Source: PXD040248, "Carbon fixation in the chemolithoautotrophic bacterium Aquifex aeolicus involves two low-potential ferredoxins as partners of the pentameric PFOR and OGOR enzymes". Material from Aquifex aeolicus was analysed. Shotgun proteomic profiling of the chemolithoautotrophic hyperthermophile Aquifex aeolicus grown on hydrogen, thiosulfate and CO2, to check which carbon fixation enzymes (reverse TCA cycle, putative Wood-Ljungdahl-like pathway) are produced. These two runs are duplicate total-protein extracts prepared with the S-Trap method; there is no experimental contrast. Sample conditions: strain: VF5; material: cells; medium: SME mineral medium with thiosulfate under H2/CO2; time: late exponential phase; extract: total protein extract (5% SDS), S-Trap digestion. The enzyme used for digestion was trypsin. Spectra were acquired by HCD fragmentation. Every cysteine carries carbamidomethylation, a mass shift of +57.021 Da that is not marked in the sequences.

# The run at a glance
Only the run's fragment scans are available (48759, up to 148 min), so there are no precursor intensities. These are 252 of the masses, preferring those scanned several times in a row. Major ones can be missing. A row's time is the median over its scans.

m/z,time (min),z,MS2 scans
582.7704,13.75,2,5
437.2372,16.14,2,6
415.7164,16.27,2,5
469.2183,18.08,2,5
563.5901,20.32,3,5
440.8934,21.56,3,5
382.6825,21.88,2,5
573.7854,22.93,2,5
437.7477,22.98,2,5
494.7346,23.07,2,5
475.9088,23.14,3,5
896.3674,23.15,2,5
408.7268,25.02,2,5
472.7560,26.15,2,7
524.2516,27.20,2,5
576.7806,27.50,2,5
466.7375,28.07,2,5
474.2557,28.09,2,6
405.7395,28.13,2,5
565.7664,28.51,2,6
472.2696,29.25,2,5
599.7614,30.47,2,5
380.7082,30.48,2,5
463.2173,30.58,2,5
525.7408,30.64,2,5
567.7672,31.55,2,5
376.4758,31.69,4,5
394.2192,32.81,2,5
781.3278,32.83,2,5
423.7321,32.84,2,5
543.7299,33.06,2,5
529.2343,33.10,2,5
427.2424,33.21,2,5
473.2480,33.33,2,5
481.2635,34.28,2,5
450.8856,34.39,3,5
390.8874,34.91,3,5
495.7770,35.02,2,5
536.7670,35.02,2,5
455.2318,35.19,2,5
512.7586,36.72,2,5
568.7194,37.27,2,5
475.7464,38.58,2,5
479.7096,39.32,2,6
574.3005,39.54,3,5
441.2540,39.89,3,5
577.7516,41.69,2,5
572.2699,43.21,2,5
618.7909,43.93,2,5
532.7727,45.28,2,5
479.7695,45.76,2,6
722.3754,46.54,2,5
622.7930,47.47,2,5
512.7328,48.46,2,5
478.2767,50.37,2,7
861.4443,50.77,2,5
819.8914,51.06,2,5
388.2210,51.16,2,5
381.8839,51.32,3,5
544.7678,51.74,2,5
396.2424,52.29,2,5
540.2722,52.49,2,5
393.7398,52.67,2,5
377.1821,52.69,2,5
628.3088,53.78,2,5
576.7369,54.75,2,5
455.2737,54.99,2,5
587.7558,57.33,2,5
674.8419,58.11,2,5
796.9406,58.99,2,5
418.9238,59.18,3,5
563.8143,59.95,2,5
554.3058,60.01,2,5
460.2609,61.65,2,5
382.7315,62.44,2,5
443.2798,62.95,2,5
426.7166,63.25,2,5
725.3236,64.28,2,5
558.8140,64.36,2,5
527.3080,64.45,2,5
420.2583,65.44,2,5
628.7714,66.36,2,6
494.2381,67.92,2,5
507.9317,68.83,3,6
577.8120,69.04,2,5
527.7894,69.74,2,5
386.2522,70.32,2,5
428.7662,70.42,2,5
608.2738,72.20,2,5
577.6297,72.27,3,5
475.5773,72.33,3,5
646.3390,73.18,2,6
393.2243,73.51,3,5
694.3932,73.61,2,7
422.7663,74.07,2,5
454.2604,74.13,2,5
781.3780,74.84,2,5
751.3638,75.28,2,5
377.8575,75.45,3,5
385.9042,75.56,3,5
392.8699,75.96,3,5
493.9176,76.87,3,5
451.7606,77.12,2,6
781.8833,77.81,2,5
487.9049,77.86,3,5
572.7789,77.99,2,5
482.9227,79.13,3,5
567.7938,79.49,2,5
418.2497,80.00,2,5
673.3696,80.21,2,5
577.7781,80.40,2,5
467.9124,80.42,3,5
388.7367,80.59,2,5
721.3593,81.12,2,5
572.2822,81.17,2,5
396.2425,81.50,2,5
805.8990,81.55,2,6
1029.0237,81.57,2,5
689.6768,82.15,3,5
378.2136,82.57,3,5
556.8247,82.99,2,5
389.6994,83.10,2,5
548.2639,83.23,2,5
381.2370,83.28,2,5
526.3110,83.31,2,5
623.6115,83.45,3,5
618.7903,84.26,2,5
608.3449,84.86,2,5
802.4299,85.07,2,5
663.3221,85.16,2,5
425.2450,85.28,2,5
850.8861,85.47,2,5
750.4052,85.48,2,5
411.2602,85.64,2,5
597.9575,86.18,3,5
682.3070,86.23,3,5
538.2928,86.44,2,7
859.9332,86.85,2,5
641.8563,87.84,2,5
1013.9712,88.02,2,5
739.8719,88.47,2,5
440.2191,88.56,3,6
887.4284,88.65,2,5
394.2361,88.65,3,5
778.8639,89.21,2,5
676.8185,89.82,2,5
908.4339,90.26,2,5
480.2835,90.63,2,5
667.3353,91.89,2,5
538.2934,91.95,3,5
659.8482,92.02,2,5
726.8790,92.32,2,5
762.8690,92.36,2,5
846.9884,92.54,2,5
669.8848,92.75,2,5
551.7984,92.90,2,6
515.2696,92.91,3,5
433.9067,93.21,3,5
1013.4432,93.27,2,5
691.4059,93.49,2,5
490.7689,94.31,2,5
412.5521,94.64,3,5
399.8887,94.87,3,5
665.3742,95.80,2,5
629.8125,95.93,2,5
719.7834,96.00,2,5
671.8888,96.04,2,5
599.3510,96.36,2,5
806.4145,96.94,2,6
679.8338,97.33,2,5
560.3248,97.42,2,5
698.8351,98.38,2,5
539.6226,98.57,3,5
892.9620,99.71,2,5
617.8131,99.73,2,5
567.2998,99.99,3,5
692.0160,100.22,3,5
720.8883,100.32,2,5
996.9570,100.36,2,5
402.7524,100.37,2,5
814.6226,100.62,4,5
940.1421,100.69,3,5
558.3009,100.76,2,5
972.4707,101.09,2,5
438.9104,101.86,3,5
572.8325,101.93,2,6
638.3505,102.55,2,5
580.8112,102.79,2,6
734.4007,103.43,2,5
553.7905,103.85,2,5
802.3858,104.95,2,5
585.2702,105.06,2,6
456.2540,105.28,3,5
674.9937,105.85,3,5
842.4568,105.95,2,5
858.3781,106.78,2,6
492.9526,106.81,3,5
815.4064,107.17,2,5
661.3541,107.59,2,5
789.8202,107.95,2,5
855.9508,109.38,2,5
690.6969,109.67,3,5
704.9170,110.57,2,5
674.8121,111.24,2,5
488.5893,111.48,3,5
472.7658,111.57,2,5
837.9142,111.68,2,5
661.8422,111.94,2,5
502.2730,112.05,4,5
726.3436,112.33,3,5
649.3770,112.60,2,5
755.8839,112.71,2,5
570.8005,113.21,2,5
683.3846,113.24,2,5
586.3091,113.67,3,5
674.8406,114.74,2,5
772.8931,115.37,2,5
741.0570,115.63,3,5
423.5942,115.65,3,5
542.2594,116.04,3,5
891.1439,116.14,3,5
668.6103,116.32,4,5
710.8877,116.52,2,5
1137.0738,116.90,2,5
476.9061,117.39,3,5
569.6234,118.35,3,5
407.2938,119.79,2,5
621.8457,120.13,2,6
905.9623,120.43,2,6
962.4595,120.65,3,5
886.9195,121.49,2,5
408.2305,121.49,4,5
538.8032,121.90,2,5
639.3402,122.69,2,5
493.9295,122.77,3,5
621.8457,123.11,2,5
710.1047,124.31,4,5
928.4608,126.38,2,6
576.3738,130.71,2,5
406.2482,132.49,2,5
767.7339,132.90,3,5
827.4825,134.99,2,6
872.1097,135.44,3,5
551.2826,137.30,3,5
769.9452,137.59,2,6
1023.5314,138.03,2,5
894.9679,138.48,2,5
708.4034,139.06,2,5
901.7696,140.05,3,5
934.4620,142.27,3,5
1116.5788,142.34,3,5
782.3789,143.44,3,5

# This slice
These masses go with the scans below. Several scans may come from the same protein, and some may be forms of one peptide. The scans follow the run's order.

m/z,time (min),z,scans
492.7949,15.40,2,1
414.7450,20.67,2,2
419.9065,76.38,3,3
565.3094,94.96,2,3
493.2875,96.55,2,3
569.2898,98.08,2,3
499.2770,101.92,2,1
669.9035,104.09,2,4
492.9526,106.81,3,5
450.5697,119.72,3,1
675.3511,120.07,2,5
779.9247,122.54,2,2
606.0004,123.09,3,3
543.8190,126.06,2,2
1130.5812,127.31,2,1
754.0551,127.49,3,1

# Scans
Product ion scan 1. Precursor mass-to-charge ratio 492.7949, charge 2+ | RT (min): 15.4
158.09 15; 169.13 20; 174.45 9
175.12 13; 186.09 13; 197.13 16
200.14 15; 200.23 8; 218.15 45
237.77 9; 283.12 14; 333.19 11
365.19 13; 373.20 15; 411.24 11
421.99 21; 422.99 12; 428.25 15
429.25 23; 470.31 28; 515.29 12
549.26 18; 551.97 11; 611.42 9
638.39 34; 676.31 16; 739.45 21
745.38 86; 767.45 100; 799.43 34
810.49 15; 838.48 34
Ions assigned: 200.14 -> y2-18, 218.15 -> y2, 470.31 -> b4, 515.29 -> y5, 638.39 -> b6, 739.45 -> a7, 767.45 -> b7, 810.49 -> y8-18, 838.48 -> b8
ID: RVLTPAEAK
Est. probability: 0.99
From: Orotidine 5'-phosphate decarboxylase (pyrF, O67520)

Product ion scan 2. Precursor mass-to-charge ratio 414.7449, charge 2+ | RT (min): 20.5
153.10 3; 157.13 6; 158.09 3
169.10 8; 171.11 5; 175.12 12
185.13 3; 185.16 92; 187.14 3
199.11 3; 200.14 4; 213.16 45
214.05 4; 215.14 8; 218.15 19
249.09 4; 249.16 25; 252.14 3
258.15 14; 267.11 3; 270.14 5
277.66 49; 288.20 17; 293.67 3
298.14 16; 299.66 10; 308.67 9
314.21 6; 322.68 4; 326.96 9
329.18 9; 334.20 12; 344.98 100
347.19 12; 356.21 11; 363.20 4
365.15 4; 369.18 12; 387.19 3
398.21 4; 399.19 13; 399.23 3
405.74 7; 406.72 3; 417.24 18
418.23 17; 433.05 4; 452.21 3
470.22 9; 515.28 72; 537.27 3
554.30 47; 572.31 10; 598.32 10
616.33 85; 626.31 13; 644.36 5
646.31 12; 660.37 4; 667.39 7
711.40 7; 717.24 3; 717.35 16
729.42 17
Relative to scan 1, this peptide measures about 156.10 Da lighter. The peaks in common include scan 1's y2 and y5. Shifted by that mass: that scan's b4 to 314.21 (b3 here).
Ions assigned: 169.10 -> int(PA), 171.11 -> int(TP-28), 185.16 -> a2, 187.14 -> int(LT-28), 199.11 -> int(TP), 200.14 -> y2-18, 213.16 -> b2, 215.14 -> int(LT), 218.15 -> y2, 252.14 -> int(TPA-18), 258.15 -> y5^2, 270.14 -> int(TPA), 298.14 -> int(PAE), 299.66 -> y6-18^2, 308.67 -> y6^2, 314.21 -> b3, 329.18 -> y3-18, 347.19 -> y3, 356.21 -> y7-18^2, 369.18 -> int(PAEA), 399.19 -> int(TPAE), 405.74 -> precursor-18^2, 418.23 -> y4, 515.28 -> y5, 598.32 -> y6-18, 616.33 -> y6, 711.40 -> y7-18, 729.42 -> y7
ID: VLTPAEAK
Est. probability: 0.99
From: Orotidine 5'-phosphate decarboxylase (pyrF, O67520)

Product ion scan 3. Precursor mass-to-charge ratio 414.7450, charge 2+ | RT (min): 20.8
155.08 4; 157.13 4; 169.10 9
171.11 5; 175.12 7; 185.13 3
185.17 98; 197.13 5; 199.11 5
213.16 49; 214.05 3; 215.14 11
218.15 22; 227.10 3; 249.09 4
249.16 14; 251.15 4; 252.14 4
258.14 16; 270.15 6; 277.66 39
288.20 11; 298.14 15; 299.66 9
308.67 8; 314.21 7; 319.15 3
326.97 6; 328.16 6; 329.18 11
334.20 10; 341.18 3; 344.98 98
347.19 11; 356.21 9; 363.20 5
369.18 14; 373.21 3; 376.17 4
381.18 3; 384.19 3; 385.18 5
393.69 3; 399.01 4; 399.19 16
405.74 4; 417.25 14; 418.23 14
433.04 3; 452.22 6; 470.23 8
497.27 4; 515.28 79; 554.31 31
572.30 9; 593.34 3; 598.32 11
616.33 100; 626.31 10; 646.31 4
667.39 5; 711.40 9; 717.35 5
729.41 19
The same precursor as scan 2 and at about the same time. Shared peaks include scan 2's y2, y3, y4, y5, y5^2, y6, y6^2 and y7.
Ions assigned: 169.10 -> int(PA), 171.11 -> int(TP-28), 185.17 -> a2, 197.13 -> int(LT-18), 199.11 -> int(TP), 213.16 -> b2, 215.14 -> int(LT), 218.15 -> y2, 252.14 -> int(TPA-18), 258.14 -> y5^2, 270.15 -> int(TPA), 298.14 -> int(PAE), 299.66 -> y6-18^2, 308.67 -> y6^2, 314.21 -> b3, 329.18 -> y3-18, 347.19 -> y3, 356.21 -> y7-18^2, 369.18 -> int(PAEA), 399.19 -> int(TPAE), 405.74 -> precursor-18^2, 418.23 -> y4, 497.27 -> y5-18, 515.28 -> y5, 598.32 -> y6-18, 616.33 -> y6, 711.40 -> y7-18, 729.41 -> y7
ID: VLTPAEAK
Est. probability: 0.99
From: Orotidine 5'-phosphate decarboxylase (pyrF, O67520)

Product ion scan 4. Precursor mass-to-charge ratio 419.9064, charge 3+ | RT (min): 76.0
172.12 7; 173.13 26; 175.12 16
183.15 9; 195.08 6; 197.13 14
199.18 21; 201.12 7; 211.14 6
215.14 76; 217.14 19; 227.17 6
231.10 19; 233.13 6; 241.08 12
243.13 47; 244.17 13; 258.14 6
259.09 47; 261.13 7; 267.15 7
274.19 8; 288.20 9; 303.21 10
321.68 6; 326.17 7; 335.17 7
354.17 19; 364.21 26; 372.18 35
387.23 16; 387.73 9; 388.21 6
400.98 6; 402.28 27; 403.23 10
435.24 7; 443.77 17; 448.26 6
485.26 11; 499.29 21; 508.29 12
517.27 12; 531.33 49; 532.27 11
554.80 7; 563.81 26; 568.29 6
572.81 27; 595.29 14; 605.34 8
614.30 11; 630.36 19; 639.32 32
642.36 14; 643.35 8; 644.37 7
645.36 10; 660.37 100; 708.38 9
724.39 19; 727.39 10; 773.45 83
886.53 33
Ions assigned: 199.18 -> int(LL-28), 215.14 -> a2, 227.17 -> int(LL), 231.10 -> int(EE-28), 241.08 -> int(EE-18), 243.13 -> b2, 259.09 -> int(EE), 303.21 -> y2, 321.68 -> y5-18^2, 354.17 -> b3-18, 372.18 -> b3, 387.23 -> y6^2, 402.28 -> y3, 443.77 -> y7^2, 485.26 -> b4, 499.29 -> y8-18^2, 508.29 -> y8^2, 531.33 -> y4, 563.81 -> y9-18^2, 572.81 -> y9^2, 642.36 -> y5-18, 660.37 -> y5, 727.39 -> b6, 773.45 -> y6, 886.53 -> y7
ID: IEELLEEVRK
Est. probability: 0.99
From: Putative prefoldin subunit alpha (aq_759, O66961)

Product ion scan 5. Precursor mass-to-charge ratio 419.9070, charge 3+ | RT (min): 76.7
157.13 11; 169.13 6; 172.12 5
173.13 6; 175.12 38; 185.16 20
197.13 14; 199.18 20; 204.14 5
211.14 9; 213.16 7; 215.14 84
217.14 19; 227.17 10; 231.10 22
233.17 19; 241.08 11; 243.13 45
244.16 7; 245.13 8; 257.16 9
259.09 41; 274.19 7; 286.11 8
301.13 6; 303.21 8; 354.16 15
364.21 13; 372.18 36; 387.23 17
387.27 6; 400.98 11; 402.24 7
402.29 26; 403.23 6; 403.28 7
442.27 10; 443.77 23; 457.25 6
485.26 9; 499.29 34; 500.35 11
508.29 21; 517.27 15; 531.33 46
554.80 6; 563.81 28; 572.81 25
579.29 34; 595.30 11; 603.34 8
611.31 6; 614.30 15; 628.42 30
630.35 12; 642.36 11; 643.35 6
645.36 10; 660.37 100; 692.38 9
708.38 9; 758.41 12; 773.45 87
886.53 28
The same precursor as scan 4. Shared peaks include that scan's y4, y5, y6, y6^2, y7, y7^2, y8^2 and y9^2.
Ions assigned: 199.18 -> int(LL-28), 215.14 -> a2, 227.17 -> int(LL), 231.10 -> int(EE-28), 241.08 -> int(EE-18), 243.13 -> b2, 257.16 -> y4-18^2, 259.09 -> int(EE), 303.21 -> y2, 354.16 -> b3-18, 372.18 -> b3, 387.23 -> y6^2, 402.29 -> y3, 443.77 -> y7^2, 485.26 -> b4, 499.29 -> y8-18^2, 508.29 -> y8^2, 531.33 -> y4, 563.81 -> y9-18^2, 572.81 -> y9^2, 642.36 -> y5-18, 660.37 -> y5, 773.45 -> y6, 886.53 -> y7
ID: IEELLEEVRK
Est. probability: 0.99
From: Putative prefoldin subunit alpha (aq_759, O66961)

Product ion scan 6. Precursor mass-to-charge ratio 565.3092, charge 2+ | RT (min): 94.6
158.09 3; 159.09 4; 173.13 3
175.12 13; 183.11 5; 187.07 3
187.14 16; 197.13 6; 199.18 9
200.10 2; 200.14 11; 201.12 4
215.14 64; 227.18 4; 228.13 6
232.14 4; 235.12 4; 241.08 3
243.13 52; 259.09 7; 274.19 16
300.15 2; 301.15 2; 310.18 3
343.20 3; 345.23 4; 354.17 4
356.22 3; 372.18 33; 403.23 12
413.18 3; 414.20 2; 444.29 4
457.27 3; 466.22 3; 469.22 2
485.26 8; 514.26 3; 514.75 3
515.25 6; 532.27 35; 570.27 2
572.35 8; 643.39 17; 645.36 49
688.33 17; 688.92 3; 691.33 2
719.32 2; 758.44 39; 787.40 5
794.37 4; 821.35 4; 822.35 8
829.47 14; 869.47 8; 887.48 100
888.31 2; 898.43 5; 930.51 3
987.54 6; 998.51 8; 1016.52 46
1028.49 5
Against scan 4, this peptide measures about 128.09 Da lighter. Recurring here: that scan's b2, b3 and b4. Shifted by that mass: that scan's y2 to 175.12 (y1 here), y3 to 274.19 (y2 here), y4 to 403.23 (y3 here), y5 to 532.27 (y4 here), y6 to 645.36 (y5 here).
Ions assigned: 158.09 -> y1-17, 175.12 -> y1, 199.18 -> int(LL-28), 215.14 -> a2, 227.18 -> int(LL), 241.08 -> int(EE-18), 243.13 -> b2, 259.09 -> int(EE), 274.19 -> y2, 354.17 -> b3-18, 356.22 -> int(ELL), 372.18 -> b3, 403.23 -> y3, 457.27 -> a4, 485.26 -> b4, 514.26 -> y4-18, 532.27 -> y4, 645.36 -> y5, 758.44 -> y6, 869.47 -> y7-18, 887.48 -> y7, 998.51 -> y8-18, 1016.52 -> y8
ID: IEELLEEVR
Est. probability: 0.99
From: Putative prefoldin subunit alpha (aq_759, O66961)
Probably co-isolated: AAGTWAQVLGR (2+), giving 200.10 -> b3, 232.14 -> y2, 301.15 -> b4, 345.23 -> y3, 444.29 -> y4, 572.35 -> y5, 643.39 -> y6, 829.47 -> y7, 930.51 -> y8, 987.54 -> y9

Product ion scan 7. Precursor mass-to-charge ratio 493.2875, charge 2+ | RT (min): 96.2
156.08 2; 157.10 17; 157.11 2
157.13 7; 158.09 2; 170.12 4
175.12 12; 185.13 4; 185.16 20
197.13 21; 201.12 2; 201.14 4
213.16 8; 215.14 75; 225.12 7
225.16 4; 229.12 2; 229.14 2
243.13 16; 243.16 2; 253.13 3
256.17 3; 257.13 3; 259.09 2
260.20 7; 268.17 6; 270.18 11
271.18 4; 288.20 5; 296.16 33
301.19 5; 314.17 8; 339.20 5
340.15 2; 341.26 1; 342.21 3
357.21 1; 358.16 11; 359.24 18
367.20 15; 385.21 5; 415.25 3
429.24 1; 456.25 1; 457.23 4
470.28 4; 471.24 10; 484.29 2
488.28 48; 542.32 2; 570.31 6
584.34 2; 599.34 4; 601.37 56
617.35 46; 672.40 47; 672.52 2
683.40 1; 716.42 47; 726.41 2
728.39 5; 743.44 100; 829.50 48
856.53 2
Ions assigned: 157.11 -> y1-18, 157.13 -> int(IA-28), 158.09 -> y1-17, 175.12 -> y1, 185.13 -> int(IA), 215.14 -> a2, 225.12 -> b2-18, 243.13 -> b2, 256.17 -> int(IAA), 271.18 -> y2-17, 288.20 -> y2, 296.16 -> b3-18, 301.19 -> y5^2, 314.17 -> b3, 357.21 -> a4, 359.24 -> y3, 367.20 -> b4-18, 385.21 -> b4, 488.28 -> y4, 584.34 -> y5-17, 601.37 -> y5, 672.40 -> y6, 743.44 -> y7, 856.53 -> y8
ID: EIAALEALR
Est. probability: 0.99
From: Putative prefoldin subunit alpha (aq_759, O66961)
Probably co-isolated: GVLVEEVLK (2+), giving 157.10 -> b2, 260.20 -> y2, 270.18 -> b3, 617.35 -> y5, 716.42 -> y6, 726.41 -> b7, 829.50 -> y7

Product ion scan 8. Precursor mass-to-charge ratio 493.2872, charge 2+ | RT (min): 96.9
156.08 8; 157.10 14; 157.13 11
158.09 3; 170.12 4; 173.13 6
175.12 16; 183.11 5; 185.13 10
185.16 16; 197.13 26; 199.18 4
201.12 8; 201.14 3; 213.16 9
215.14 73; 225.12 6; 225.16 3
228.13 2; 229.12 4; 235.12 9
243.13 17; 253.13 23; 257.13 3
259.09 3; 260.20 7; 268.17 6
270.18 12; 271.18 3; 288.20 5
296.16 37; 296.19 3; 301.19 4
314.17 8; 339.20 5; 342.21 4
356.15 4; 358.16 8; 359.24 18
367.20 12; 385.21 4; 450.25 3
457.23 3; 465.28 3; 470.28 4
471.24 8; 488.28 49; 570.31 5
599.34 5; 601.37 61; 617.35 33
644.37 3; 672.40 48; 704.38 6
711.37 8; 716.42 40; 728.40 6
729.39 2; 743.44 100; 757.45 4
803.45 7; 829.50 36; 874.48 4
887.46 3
Same precursor as scan 7. The peaks in common include that scan's y1, y2, y3, y4, y5, y5^2, y6 and y7.
Ions assigned: 157.13 -> int(IA-28), 158.09 -> y1-17, 175.12 -> y1, 185.13 -> int(IA), 215.14 -> a2, 225.12 -> b2-18, 243.13 -> b2, 271.18 -> y2-17, 288.20 -> y2, 296.16 -> b3-18, 301.19 -> y5^2, 314.17 -> b3, 359.24 -> y3, 367.20 -> b4-18, 385.21 -> b4, 488.28 -> y4, 601.37 -> y5, 672.40 -> y6, 743.44 -> y7
ID: EIAALEALR
Est. probability: 0.99
From: Putative prefoldin subunit alpha (aq_759, O66961)

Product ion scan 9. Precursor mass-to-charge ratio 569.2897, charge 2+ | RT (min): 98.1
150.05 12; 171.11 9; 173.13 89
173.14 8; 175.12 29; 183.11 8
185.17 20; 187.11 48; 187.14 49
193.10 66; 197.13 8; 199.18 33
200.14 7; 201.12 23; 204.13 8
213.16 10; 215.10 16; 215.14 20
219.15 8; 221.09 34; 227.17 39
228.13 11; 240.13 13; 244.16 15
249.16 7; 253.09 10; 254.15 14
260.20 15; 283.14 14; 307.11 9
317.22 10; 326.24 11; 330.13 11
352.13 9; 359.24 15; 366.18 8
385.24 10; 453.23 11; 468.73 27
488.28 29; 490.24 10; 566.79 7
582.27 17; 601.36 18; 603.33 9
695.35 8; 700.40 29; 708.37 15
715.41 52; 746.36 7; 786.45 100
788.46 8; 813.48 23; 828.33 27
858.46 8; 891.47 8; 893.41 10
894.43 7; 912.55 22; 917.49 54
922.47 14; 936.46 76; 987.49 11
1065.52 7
Ions assigned: 175.12 -> y1, 193.10 -> a2, 221.09 -> b2, 352.13 -> b3, 359.24 -> y3, 488.28 -> y4, 601.36 -> y5, 715.41 -> y6, 786.45 -> y7, 917.49 -> y8
ID: GYMANIEALR
Est. probability: 0.99
From: Putative prefoldin subunit alpha (aq_759, O66961)

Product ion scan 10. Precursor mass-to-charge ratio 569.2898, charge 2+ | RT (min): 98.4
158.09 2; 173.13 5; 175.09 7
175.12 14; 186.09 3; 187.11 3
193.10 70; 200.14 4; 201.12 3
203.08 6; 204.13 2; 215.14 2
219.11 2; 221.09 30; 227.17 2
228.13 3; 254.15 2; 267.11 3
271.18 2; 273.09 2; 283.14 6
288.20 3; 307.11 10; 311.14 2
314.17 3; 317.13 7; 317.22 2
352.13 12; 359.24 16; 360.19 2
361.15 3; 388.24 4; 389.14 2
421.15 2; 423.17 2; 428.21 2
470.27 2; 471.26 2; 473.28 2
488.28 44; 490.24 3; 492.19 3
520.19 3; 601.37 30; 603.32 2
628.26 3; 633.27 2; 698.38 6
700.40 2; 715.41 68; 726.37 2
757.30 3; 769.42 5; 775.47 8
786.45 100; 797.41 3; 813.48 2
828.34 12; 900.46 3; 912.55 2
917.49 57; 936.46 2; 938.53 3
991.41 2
The same precursor as scan 9 and at about the same time. Recurring here: scan 9's b3, y1, y3, y4, y5, y6, y7 and y8.
Ions assigned: 158.09 -> y1-17, 175.09 -> int(MA-28), 175.12 -> y1, 186.09 -> int(AN), 193.10 -> a2, 200.14 -> int(NI-28), 203.08 -> int(MA), 221.09 -> b2, 228.13 -> int(NI), 271.18 -> y2-17, 288.20 -> y2, 314.17 -> int(IEA), 317.13 -> int(MAN), 352.13 -> b3, 359.24 -> y3, 423.17 -> b4, 428.21 -> int(ANIE), 470.27 -> y4-18, 471.26 -> y4-17, 488.28 -> y4, 520.19 -> b5-17, 601.37 -> y5, 633.27 -> b6-17, 698.38 -> y6-17, 715.41 -> y6, 769.42 -> y7-17, 786.45 -> y7, 900.46 -> y8-17, 917.49 -> y8
ID: GYMANIEALR
Est. probability: 0.99
From: Putative prefoldin subunit alpha (aq_759, O66961)

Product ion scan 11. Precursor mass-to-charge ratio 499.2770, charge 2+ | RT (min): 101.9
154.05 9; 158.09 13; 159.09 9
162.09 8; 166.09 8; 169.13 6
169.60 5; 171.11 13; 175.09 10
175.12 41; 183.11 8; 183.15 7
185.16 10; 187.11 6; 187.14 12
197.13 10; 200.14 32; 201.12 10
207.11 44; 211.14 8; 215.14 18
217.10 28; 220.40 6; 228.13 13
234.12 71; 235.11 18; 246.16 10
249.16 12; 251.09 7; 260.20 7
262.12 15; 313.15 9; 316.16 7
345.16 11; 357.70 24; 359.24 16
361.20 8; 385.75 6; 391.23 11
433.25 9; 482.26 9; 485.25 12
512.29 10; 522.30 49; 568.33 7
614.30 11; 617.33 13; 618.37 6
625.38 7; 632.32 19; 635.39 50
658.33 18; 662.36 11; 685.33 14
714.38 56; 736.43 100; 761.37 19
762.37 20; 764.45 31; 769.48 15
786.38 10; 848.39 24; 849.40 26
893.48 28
Ions assigned: 158.09 -> y1-17, 175.12 -> y1, 234.12 -> a2, 246.16 -> y2, 262.12 -> b2, 345.16 -> b3-18, 359.24 -> y3, 433.25 -> y7-18^2, 522.30 -> y4, 618.37 -> y5-17, 635.39 -> y5, 736.43 -> y6
ID: NFTLYLAR
Est. probability: 0.99
From: Orotidine 5'-phosphate decarboxylase (pyrF, O67520)

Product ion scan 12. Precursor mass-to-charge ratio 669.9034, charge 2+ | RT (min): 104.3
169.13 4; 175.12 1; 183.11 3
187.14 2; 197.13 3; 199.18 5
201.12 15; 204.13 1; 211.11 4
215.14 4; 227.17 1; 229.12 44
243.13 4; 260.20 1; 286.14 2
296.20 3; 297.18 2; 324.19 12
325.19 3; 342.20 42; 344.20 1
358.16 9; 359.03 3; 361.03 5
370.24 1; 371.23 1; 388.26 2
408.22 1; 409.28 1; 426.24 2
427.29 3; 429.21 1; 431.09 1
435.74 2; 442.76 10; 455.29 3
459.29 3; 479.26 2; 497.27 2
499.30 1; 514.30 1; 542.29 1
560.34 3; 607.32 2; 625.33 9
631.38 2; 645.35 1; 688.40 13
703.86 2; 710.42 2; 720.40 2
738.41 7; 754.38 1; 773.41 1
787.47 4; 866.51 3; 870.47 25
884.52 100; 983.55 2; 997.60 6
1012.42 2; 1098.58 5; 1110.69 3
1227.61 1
Ions assigned: 169.13 -> int(PV-28), 197.13 -> int(PV), 199.18 -> int(LI-28), 201.12 -> a2, 211.11 -> b2-18, 227.17 -> int(LI), 229.12 -> b2, 260.20 -> y2, 324.19 -> b3-18, 325.19 -> int(PVGA), 342.20 -> b3, 370.24 -> y3-18, 371.23 -> y3-17, 388.26 -> y3, 426.24 -> int(PVGAT), 427.29 -> a4, 442.76 -> y9^2, 455.29 -> b4, 459.29 -> y4, 497.27 -> int(PVGATA), 499.30 -> y10^2, 560.34 -> y5, 631.38 -> y6, 688.40 -> y7, 787.47 -> y8, 866.51 -> y9-18, 884.52 -> y9, 997.60 -> y10, 1110.69 -> y11
ID: EVLIPVGATAQIK
Est. probability: 0.99
From: Putative prefoldin subunit alpha (aq_759, O66961)
Probably co-isolated: IEDIPQEVLER (2+), giving 175.12 -> y1, 243.13 -> b2, 358.16 -> b3, 645.35 -> y5, 773.41 -> y6, 870.47 -> y7, 983.55 -> y8, 1098.58 -> y9, 1227.61 -> y10

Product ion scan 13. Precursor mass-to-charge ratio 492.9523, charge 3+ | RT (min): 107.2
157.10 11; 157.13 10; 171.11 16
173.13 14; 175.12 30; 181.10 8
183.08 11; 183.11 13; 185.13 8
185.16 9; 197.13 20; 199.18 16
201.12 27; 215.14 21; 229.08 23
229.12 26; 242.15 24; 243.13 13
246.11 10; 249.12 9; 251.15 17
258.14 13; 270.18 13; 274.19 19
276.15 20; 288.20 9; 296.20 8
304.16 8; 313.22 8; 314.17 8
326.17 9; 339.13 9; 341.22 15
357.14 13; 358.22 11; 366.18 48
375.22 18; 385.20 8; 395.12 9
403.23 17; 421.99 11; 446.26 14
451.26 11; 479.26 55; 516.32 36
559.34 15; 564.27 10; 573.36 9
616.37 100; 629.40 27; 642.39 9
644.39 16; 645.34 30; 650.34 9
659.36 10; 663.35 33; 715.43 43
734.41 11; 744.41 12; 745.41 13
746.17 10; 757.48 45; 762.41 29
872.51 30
Ions assigned: 242.15 -> int(GLA), 251.15 -> b2, 258.14 -> y2-18, 270.18 -> int(VGL), 276.15 -> y2, 326.17 -> int(DIP), 341.22 -> int(VGLA), 358.22 -> y7^2, 366.18 -> b3, 375.22 -> y3, 446.26 -> y4, 451.26 -> y9^2, 479.26 -> b4, 559.34 -> y5, 616.37 -> y6, 645.34 -> b6-18, 663.35 -> b6, 715.43 -> y7, 734.41 -> a7, 744.41 -> b7-18, 762.41 -> b7
ID: LHDIPSVVGLAVEK
Est. probability: 0.99
From: Orotidine 5'-phosphate decarboxylase (pyrF, O67520)

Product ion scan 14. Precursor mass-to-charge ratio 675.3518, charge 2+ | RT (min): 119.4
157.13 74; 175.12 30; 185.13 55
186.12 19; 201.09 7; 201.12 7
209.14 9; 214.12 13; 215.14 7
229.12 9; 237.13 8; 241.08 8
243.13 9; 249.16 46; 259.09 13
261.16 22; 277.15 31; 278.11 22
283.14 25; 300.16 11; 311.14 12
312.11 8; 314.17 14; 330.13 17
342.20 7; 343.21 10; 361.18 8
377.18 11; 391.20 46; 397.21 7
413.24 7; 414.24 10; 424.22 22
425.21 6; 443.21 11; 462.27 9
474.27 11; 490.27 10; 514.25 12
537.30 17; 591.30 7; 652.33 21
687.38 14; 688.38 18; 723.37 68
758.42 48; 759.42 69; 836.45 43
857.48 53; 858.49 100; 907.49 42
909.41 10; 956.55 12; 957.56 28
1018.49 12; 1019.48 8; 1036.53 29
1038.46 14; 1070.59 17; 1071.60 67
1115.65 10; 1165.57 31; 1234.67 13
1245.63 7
Ions assigned: 157.13 -> a2, 185.13 -> b2, 261.16 -> y2, 300.16 -> int(IAD), 314.17 -> b3, 330.13 -> int(EEA), 413.24 -> int(IADL), 424.22 -> y3, 425.21 -> b4-18, 443.21 -> b4, 514.25 -> b5, 537.30 -> y4, 652.33 -> y5, 723.37 -> y6, 836.45 -> y7, 907.49 -> y8, 1036.53 -> y9, 1165.57 -> y10
ID: ALEEAIADLYNK
Est. probability: 0.99
From: Putative prefoldin subunit alpha (aq_759, O66961)
Probably co-isolated: IYNVVANVIADR (2+), giving 175.12 -> y1, 277.15 -> b2, 361.18 -> y3, 391.20 -> b3, 474.27 -> y4, 490.27 -> b4, 687.38 -> y6, 758.42 -> y7, 857.48 -> y8, 956.55 -> y9, 1070.59 -> y10

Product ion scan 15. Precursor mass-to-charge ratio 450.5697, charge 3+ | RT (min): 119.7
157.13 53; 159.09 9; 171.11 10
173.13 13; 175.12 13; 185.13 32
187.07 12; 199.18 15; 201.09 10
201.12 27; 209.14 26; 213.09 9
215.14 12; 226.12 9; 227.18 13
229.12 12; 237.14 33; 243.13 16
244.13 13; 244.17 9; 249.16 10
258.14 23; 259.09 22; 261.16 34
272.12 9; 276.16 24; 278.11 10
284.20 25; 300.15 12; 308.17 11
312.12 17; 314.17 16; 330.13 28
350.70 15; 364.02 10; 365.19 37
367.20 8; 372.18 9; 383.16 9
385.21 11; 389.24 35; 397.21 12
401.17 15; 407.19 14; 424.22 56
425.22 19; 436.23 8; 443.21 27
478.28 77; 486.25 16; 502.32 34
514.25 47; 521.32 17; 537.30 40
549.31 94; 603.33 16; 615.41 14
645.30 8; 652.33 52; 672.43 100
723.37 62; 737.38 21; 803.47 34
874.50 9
Same neutral mass as scan 14, in a different charge state and at about the same time. The peaks in common include that scan's b3, b4, b5, y2, y3, y4, y5 and y6.
Ions assigned: 157.13 -> a2, 185.13 -> b2, 244.13 -> y2-17, 261.16 -> y2, 300.15 -> int(IAD), 312.12 -> int(EEA-18), 314.17 -> b3, 330.13 -> int(EEA), 372.18 -> int(LEE), 385.21 -> int(EAIA), 407.19 -> y3-17, 424.22 -> y3, 443.21 -> b4, 486.25 -> a5, 514.25 -> b5, 537.30 -> y4, 652.33 -> y5, 723.37 -> y6
ID: ALEEAIADLYNK
Est. probability: 0.99
From: Putative prefoldin subunit alpha (aq_759, O66961)

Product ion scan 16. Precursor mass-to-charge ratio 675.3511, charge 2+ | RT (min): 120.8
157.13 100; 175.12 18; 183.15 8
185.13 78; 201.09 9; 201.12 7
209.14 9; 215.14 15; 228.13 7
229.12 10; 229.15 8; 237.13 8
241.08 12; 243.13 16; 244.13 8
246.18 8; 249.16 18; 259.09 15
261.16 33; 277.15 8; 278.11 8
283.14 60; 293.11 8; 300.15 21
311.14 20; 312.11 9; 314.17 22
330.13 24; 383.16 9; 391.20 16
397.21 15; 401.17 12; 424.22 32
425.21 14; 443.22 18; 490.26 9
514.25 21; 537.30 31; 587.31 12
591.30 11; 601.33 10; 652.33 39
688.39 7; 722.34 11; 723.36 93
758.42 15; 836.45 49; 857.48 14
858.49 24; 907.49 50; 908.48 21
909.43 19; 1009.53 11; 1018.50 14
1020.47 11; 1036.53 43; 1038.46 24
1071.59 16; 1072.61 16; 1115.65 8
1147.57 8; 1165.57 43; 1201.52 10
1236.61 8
Same neutral mass as scan 15, at another charge. Recurring here: scan 15's b3, b4, b5, y2, y3, y4, y5 and y6.
Ions assigned: 157.13 -> a2, 185.13 -> b2, 201.09 -> int(EA), 201.12 -> int(DL-28), 215.14 -> int(LE-28), 229.12 -> int(DL), 241.08 -> int(EE-18), 243.13 -> int(LE), 244.13 -> y2-17, 249.16 -> int(LY-28), 259.09 -> int(EE), 261.16 -> y2, 277.15 -> int(LY), 278.11 -> int(YN), 300.15 -> int(IAD), 314.17 -> b3, 330.13 -> int(EEA), 391.20 -> int(LYN), 424.22 -> y3, 425.21 -> b4-18, 443.22 -> b4, 514.25 -> b5, 537.30 -> y4, 652.33 -> y5, 723.36 -> y6, 836.45 -> y7, 907.49 -> y8, 908.48 -> b9-18, 1036.53 -> y9, 1147.57 -> y10-18, 1165.57 -> y10
ID: ALEEAIADLYNK
Est. probability: 0.99
From: Putative prefoldin subunit alpha (aq_759, O66961)

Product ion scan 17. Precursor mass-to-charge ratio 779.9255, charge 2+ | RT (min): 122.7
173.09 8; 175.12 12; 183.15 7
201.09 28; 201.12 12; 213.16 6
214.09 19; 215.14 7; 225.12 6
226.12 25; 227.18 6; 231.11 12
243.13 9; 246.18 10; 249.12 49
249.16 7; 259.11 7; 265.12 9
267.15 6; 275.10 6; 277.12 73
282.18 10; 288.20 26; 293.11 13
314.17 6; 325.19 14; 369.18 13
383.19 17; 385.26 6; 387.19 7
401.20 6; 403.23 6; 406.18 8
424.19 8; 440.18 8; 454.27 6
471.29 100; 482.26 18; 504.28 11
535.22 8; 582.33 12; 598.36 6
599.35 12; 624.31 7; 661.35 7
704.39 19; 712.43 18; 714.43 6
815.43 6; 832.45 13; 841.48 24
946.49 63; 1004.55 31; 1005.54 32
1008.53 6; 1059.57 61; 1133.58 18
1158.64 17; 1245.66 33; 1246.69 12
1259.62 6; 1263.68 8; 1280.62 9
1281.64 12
Ions assigned: 173.09 -> a2, 175.12 -> y1, 201.09 -> b2, 288.20 -> y2, 314.17 -> b3, 383.19 -> b4-18, 401.20 -> b4, 403.23 -> y3, 482.26 -> b5-18, 504.28 -> y4, 599.35 -> y5-18, 704.39 -> y6, 815.43 -> y7-17, 832.45 -> y7, 946.49 -> y8, 1059.57 -> y9, 1158.64 -> y10, 1245.66 -> y11
ID: AEISVINQSITDLR
Est. probability: 0.99
From: Putative prefoldin subunit alpha (aq_759, O66961)

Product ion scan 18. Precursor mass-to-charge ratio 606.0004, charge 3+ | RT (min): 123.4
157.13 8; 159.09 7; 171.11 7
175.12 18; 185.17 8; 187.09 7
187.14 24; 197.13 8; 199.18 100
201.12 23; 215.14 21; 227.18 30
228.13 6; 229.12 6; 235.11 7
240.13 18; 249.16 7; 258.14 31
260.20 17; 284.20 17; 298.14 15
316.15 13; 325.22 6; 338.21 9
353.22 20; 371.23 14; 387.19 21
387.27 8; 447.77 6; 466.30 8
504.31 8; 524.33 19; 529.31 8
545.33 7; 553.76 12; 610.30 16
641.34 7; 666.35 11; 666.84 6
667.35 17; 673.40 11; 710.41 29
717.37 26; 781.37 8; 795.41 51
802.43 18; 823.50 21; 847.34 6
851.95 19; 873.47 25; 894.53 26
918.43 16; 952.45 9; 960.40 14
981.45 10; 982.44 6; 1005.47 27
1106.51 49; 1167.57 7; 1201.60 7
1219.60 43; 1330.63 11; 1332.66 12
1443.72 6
Ions assigned: 171.11 -> int(LG), 187.14 -> int(TI-28), 197.13 -> int(TI-18), 199.18 -> a2, 201.12 -> int(VT), 215.14 -> int(TI), 227.18 -> b2, 240.13 -> int(GVT-18), 258.14 -> int(GVT), 260.20 -> y2, 284.20 -> b3, 371.23 -> int(LGVT), 466.30 -> b5-18, 553.76 -> y9^2, 610.30 -> y10^2, 666.35 -> y5, 666.84 -> y11^2, 717.37 -> y12^2, 781.37 -> y6, 795.41 -> y14^2, 851.95 -> y15^2, 918.43 -> y7, 1005.47 -> y8, 1106.51 -> y9, 1219.60 -> y10
ID: ILGVTILTSHDENYIK
Est. probability: 0.99
From: Orotidine 5'-phosphate decarboxylase (pyrF, O67520)

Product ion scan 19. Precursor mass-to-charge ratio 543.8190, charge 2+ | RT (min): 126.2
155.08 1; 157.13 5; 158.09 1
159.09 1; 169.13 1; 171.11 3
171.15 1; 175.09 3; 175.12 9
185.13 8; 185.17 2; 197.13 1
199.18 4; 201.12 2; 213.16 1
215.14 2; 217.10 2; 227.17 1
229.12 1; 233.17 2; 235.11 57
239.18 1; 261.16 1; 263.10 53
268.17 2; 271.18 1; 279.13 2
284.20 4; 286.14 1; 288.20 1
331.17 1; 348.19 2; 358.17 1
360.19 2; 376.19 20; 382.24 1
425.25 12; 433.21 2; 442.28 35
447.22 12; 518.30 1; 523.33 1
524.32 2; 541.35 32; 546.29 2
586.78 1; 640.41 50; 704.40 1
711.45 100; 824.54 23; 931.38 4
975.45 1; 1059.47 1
Ions assigned: 155.08 -> int(PG), 157.13 -> int(IA-28), 158.09 -> y1-17, 169.13 -> int(VP-28), 171.11 -> int(AV), 175.12 -> y1, 185.13 -> int(IA), 197.13 -> int(VP), 233.17 -> int(FI-28), 235.11 -> a2, 261.16 -> int(FI), 263.10 -> b2, 268.17 -> int(PGI), 271.18 -> y5^2, 284.20 -> int(IAV), 288.20 -> y2, 348.19 -> a3, 376.19 -> b3, 425.25 -> y4-17, 442.28 -> y4, 447.22 -> b4, 518.30 -> a5, 524.32 -> y5-17, 541.35 -> y5, 546.29 -> b5, 640.41 -> y6, 711.45 -> y7, 824.54 -> y8
ID: DFIAVVPGIR
Est. probability: 0.99
From: Orotidine 5'-phosphate decarboxylase (pyrF, O67520)

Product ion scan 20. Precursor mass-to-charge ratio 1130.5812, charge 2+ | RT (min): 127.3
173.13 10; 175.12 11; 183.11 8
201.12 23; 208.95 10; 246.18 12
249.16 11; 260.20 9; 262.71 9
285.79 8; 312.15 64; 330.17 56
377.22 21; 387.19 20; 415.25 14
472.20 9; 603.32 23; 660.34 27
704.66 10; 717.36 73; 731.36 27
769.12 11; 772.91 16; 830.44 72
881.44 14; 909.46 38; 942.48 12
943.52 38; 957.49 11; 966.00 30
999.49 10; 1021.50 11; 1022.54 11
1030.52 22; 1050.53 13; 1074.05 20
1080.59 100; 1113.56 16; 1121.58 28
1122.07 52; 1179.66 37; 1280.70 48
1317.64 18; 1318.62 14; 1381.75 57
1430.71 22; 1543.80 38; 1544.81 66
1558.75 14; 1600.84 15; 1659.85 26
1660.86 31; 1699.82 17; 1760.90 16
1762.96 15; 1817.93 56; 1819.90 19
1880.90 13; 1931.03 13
Ions assigned: 173.13 -> a2, 183.11 -> b2-18, 201.12 -> b2, 246.18 -> y2, 312.15 -> b3-18, 330.17 -> b3, 377.22 -> y3, 387.19 -> int(SELG), 603.32 -> y5, 660.34 -> y6, 717.36 -> y7, 772.91 -> y14^2, 830.44 -> y8, 909.46 -> y17^2, 942.48 -> b18^2, 943.52 -> y9, 957.49 -> y18-17^2, 966.00 -> y18^2, 1021.50 -> y19-18^2, 1030.52 -> y19^2, 1074.05 -> y20^2, 1080.59 -> y10, 1121.58 -> precursor-18^2, 1122.07 -> precursor-17^2, 1179.66 -> y11, 1280.70 -> y12, 1317.64 -> b12, 1381.75 -> y13, 1430.71 -> b13, 1543.80 -> b14, 1544.81 -> y14, 1600.84 -> b15, 1659.85 -> y15, 1660.86 -> y15 M+1, 1760.90 -> y16, 1817.93 -> y17
ID: ISELGTDYTTVHLLGGPEMVK
Est. probability: 0.99
From: Orotidine 5'-phosphate decarboxylase (pyrF, O67520)

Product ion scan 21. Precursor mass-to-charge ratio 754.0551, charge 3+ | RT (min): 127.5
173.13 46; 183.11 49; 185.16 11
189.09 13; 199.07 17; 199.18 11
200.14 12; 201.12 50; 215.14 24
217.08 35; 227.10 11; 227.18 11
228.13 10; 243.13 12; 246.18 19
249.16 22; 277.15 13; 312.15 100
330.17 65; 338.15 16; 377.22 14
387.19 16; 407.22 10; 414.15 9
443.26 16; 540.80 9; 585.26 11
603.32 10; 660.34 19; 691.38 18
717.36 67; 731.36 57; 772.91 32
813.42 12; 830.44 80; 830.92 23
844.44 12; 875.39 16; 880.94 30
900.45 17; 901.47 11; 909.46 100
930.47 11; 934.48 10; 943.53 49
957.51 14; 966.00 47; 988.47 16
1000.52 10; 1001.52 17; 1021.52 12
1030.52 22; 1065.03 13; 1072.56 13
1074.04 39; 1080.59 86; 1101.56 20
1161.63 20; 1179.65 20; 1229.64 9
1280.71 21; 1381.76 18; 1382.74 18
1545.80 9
The same neutral mass as scan 20, in a different charge state and at about the same time. Recurring here: that scan's y11, y12, y13, y14^2, y17^2, y18^2, y19^2 and y20^2.
Ions assigned: 173.13 -> a2, 183.11 -> b2-18, 189.09 -> int(SE-28), 199.07 -> int(SE-18), 199.18 -> int(LL-28), 201.12 -> b2, 215.14 -> int(EL-28), 217.08 -> int(SE), 227.10 -> int(PE), 227.18 -> int(LL), 228.13 -> int(LGG), 243.13 -> int(EL), 246.18 -> y2, 312.15 -> b3-18, 330.17 -> b3, 377.22 -> y3, 387.19 -> int(SELG), 407.22 -> y8-17^2, 540.80 -> y10^2, 603.32 -> y5, 660.34 -> y6, 691.38 -> y13^2, 717.36 -> y7, 772.91 -> y14^2, 813.42 -> y8-17, 830.44 -> y8, 880.94 -> y16^2, 900.45 -> y17-18^2, 909.46 -> y17^2, 943.53 -> y9, 966.00 -> y18^2, 1021.52 -> y19-18^2, 1030.52 -> y19^2, 1065.03 -> y20-18^2, 1074.04 -> y20^2, 1080.59 -> y10, 1179.65 -> y11, 1280.71 -> y12, 1381.76 -> y13
ID: ISELGTDYTTVHLLGGPEMVK
Est. probability: 0.99
From: Orotidine 5'-phosphate decarboxylase (pyrF, O67520)

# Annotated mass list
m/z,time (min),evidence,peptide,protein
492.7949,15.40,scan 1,RVLTPAEAK,pyrF
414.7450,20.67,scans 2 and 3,VLTPAEAK,pyrF
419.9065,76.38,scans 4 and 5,IEELLEEVRK,aq_759
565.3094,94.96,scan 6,IEELLEEVR,aq_759
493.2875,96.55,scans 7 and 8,EIAALEALR,aq_759
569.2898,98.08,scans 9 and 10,GYMANIEALR,aq_759
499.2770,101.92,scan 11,NFTLYLAR,pyrF
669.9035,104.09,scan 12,EVLIPVGATAQIK,aq_759
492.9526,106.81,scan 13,LHDIPSVVGLAVEK,pyrF
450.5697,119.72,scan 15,ALEEAIADLYNK,aq_759
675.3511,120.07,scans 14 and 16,ALEEAIADLYNK,aq_759
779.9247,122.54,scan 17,AEISVINQSITDLR,aq_759
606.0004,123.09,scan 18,ILGVTILTSHDENYIK,pyrF
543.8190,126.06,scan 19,DFIAVVPGIR,pyrF
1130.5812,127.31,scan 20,ISELGTDYTTVHLLGGPEMVK,pyrF
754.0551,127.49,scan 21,ISELGTDYTTVHLLGGPEMVK,pyrF

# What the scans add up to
- Scans 1, 2, 3, 11, 13, 18, 19, 20 and 21: 7 peptides of Orotidine 5'-phosphate decarboxylase (pyrF, O67520). These scans cover residues 65-99, 110-125, 136-143, 170-179 and 190-198 of its 231 residues.
- Scans 4, 5, 6, 7, 8, 9, 10, 12, 14, 15, 16 and 17: 7 peptides of Putative prefoldin subunit alpha (aq_759, O66961). These scans cover residues 25-48, 65-77, 110-118 and 120-141 of its 149 residues.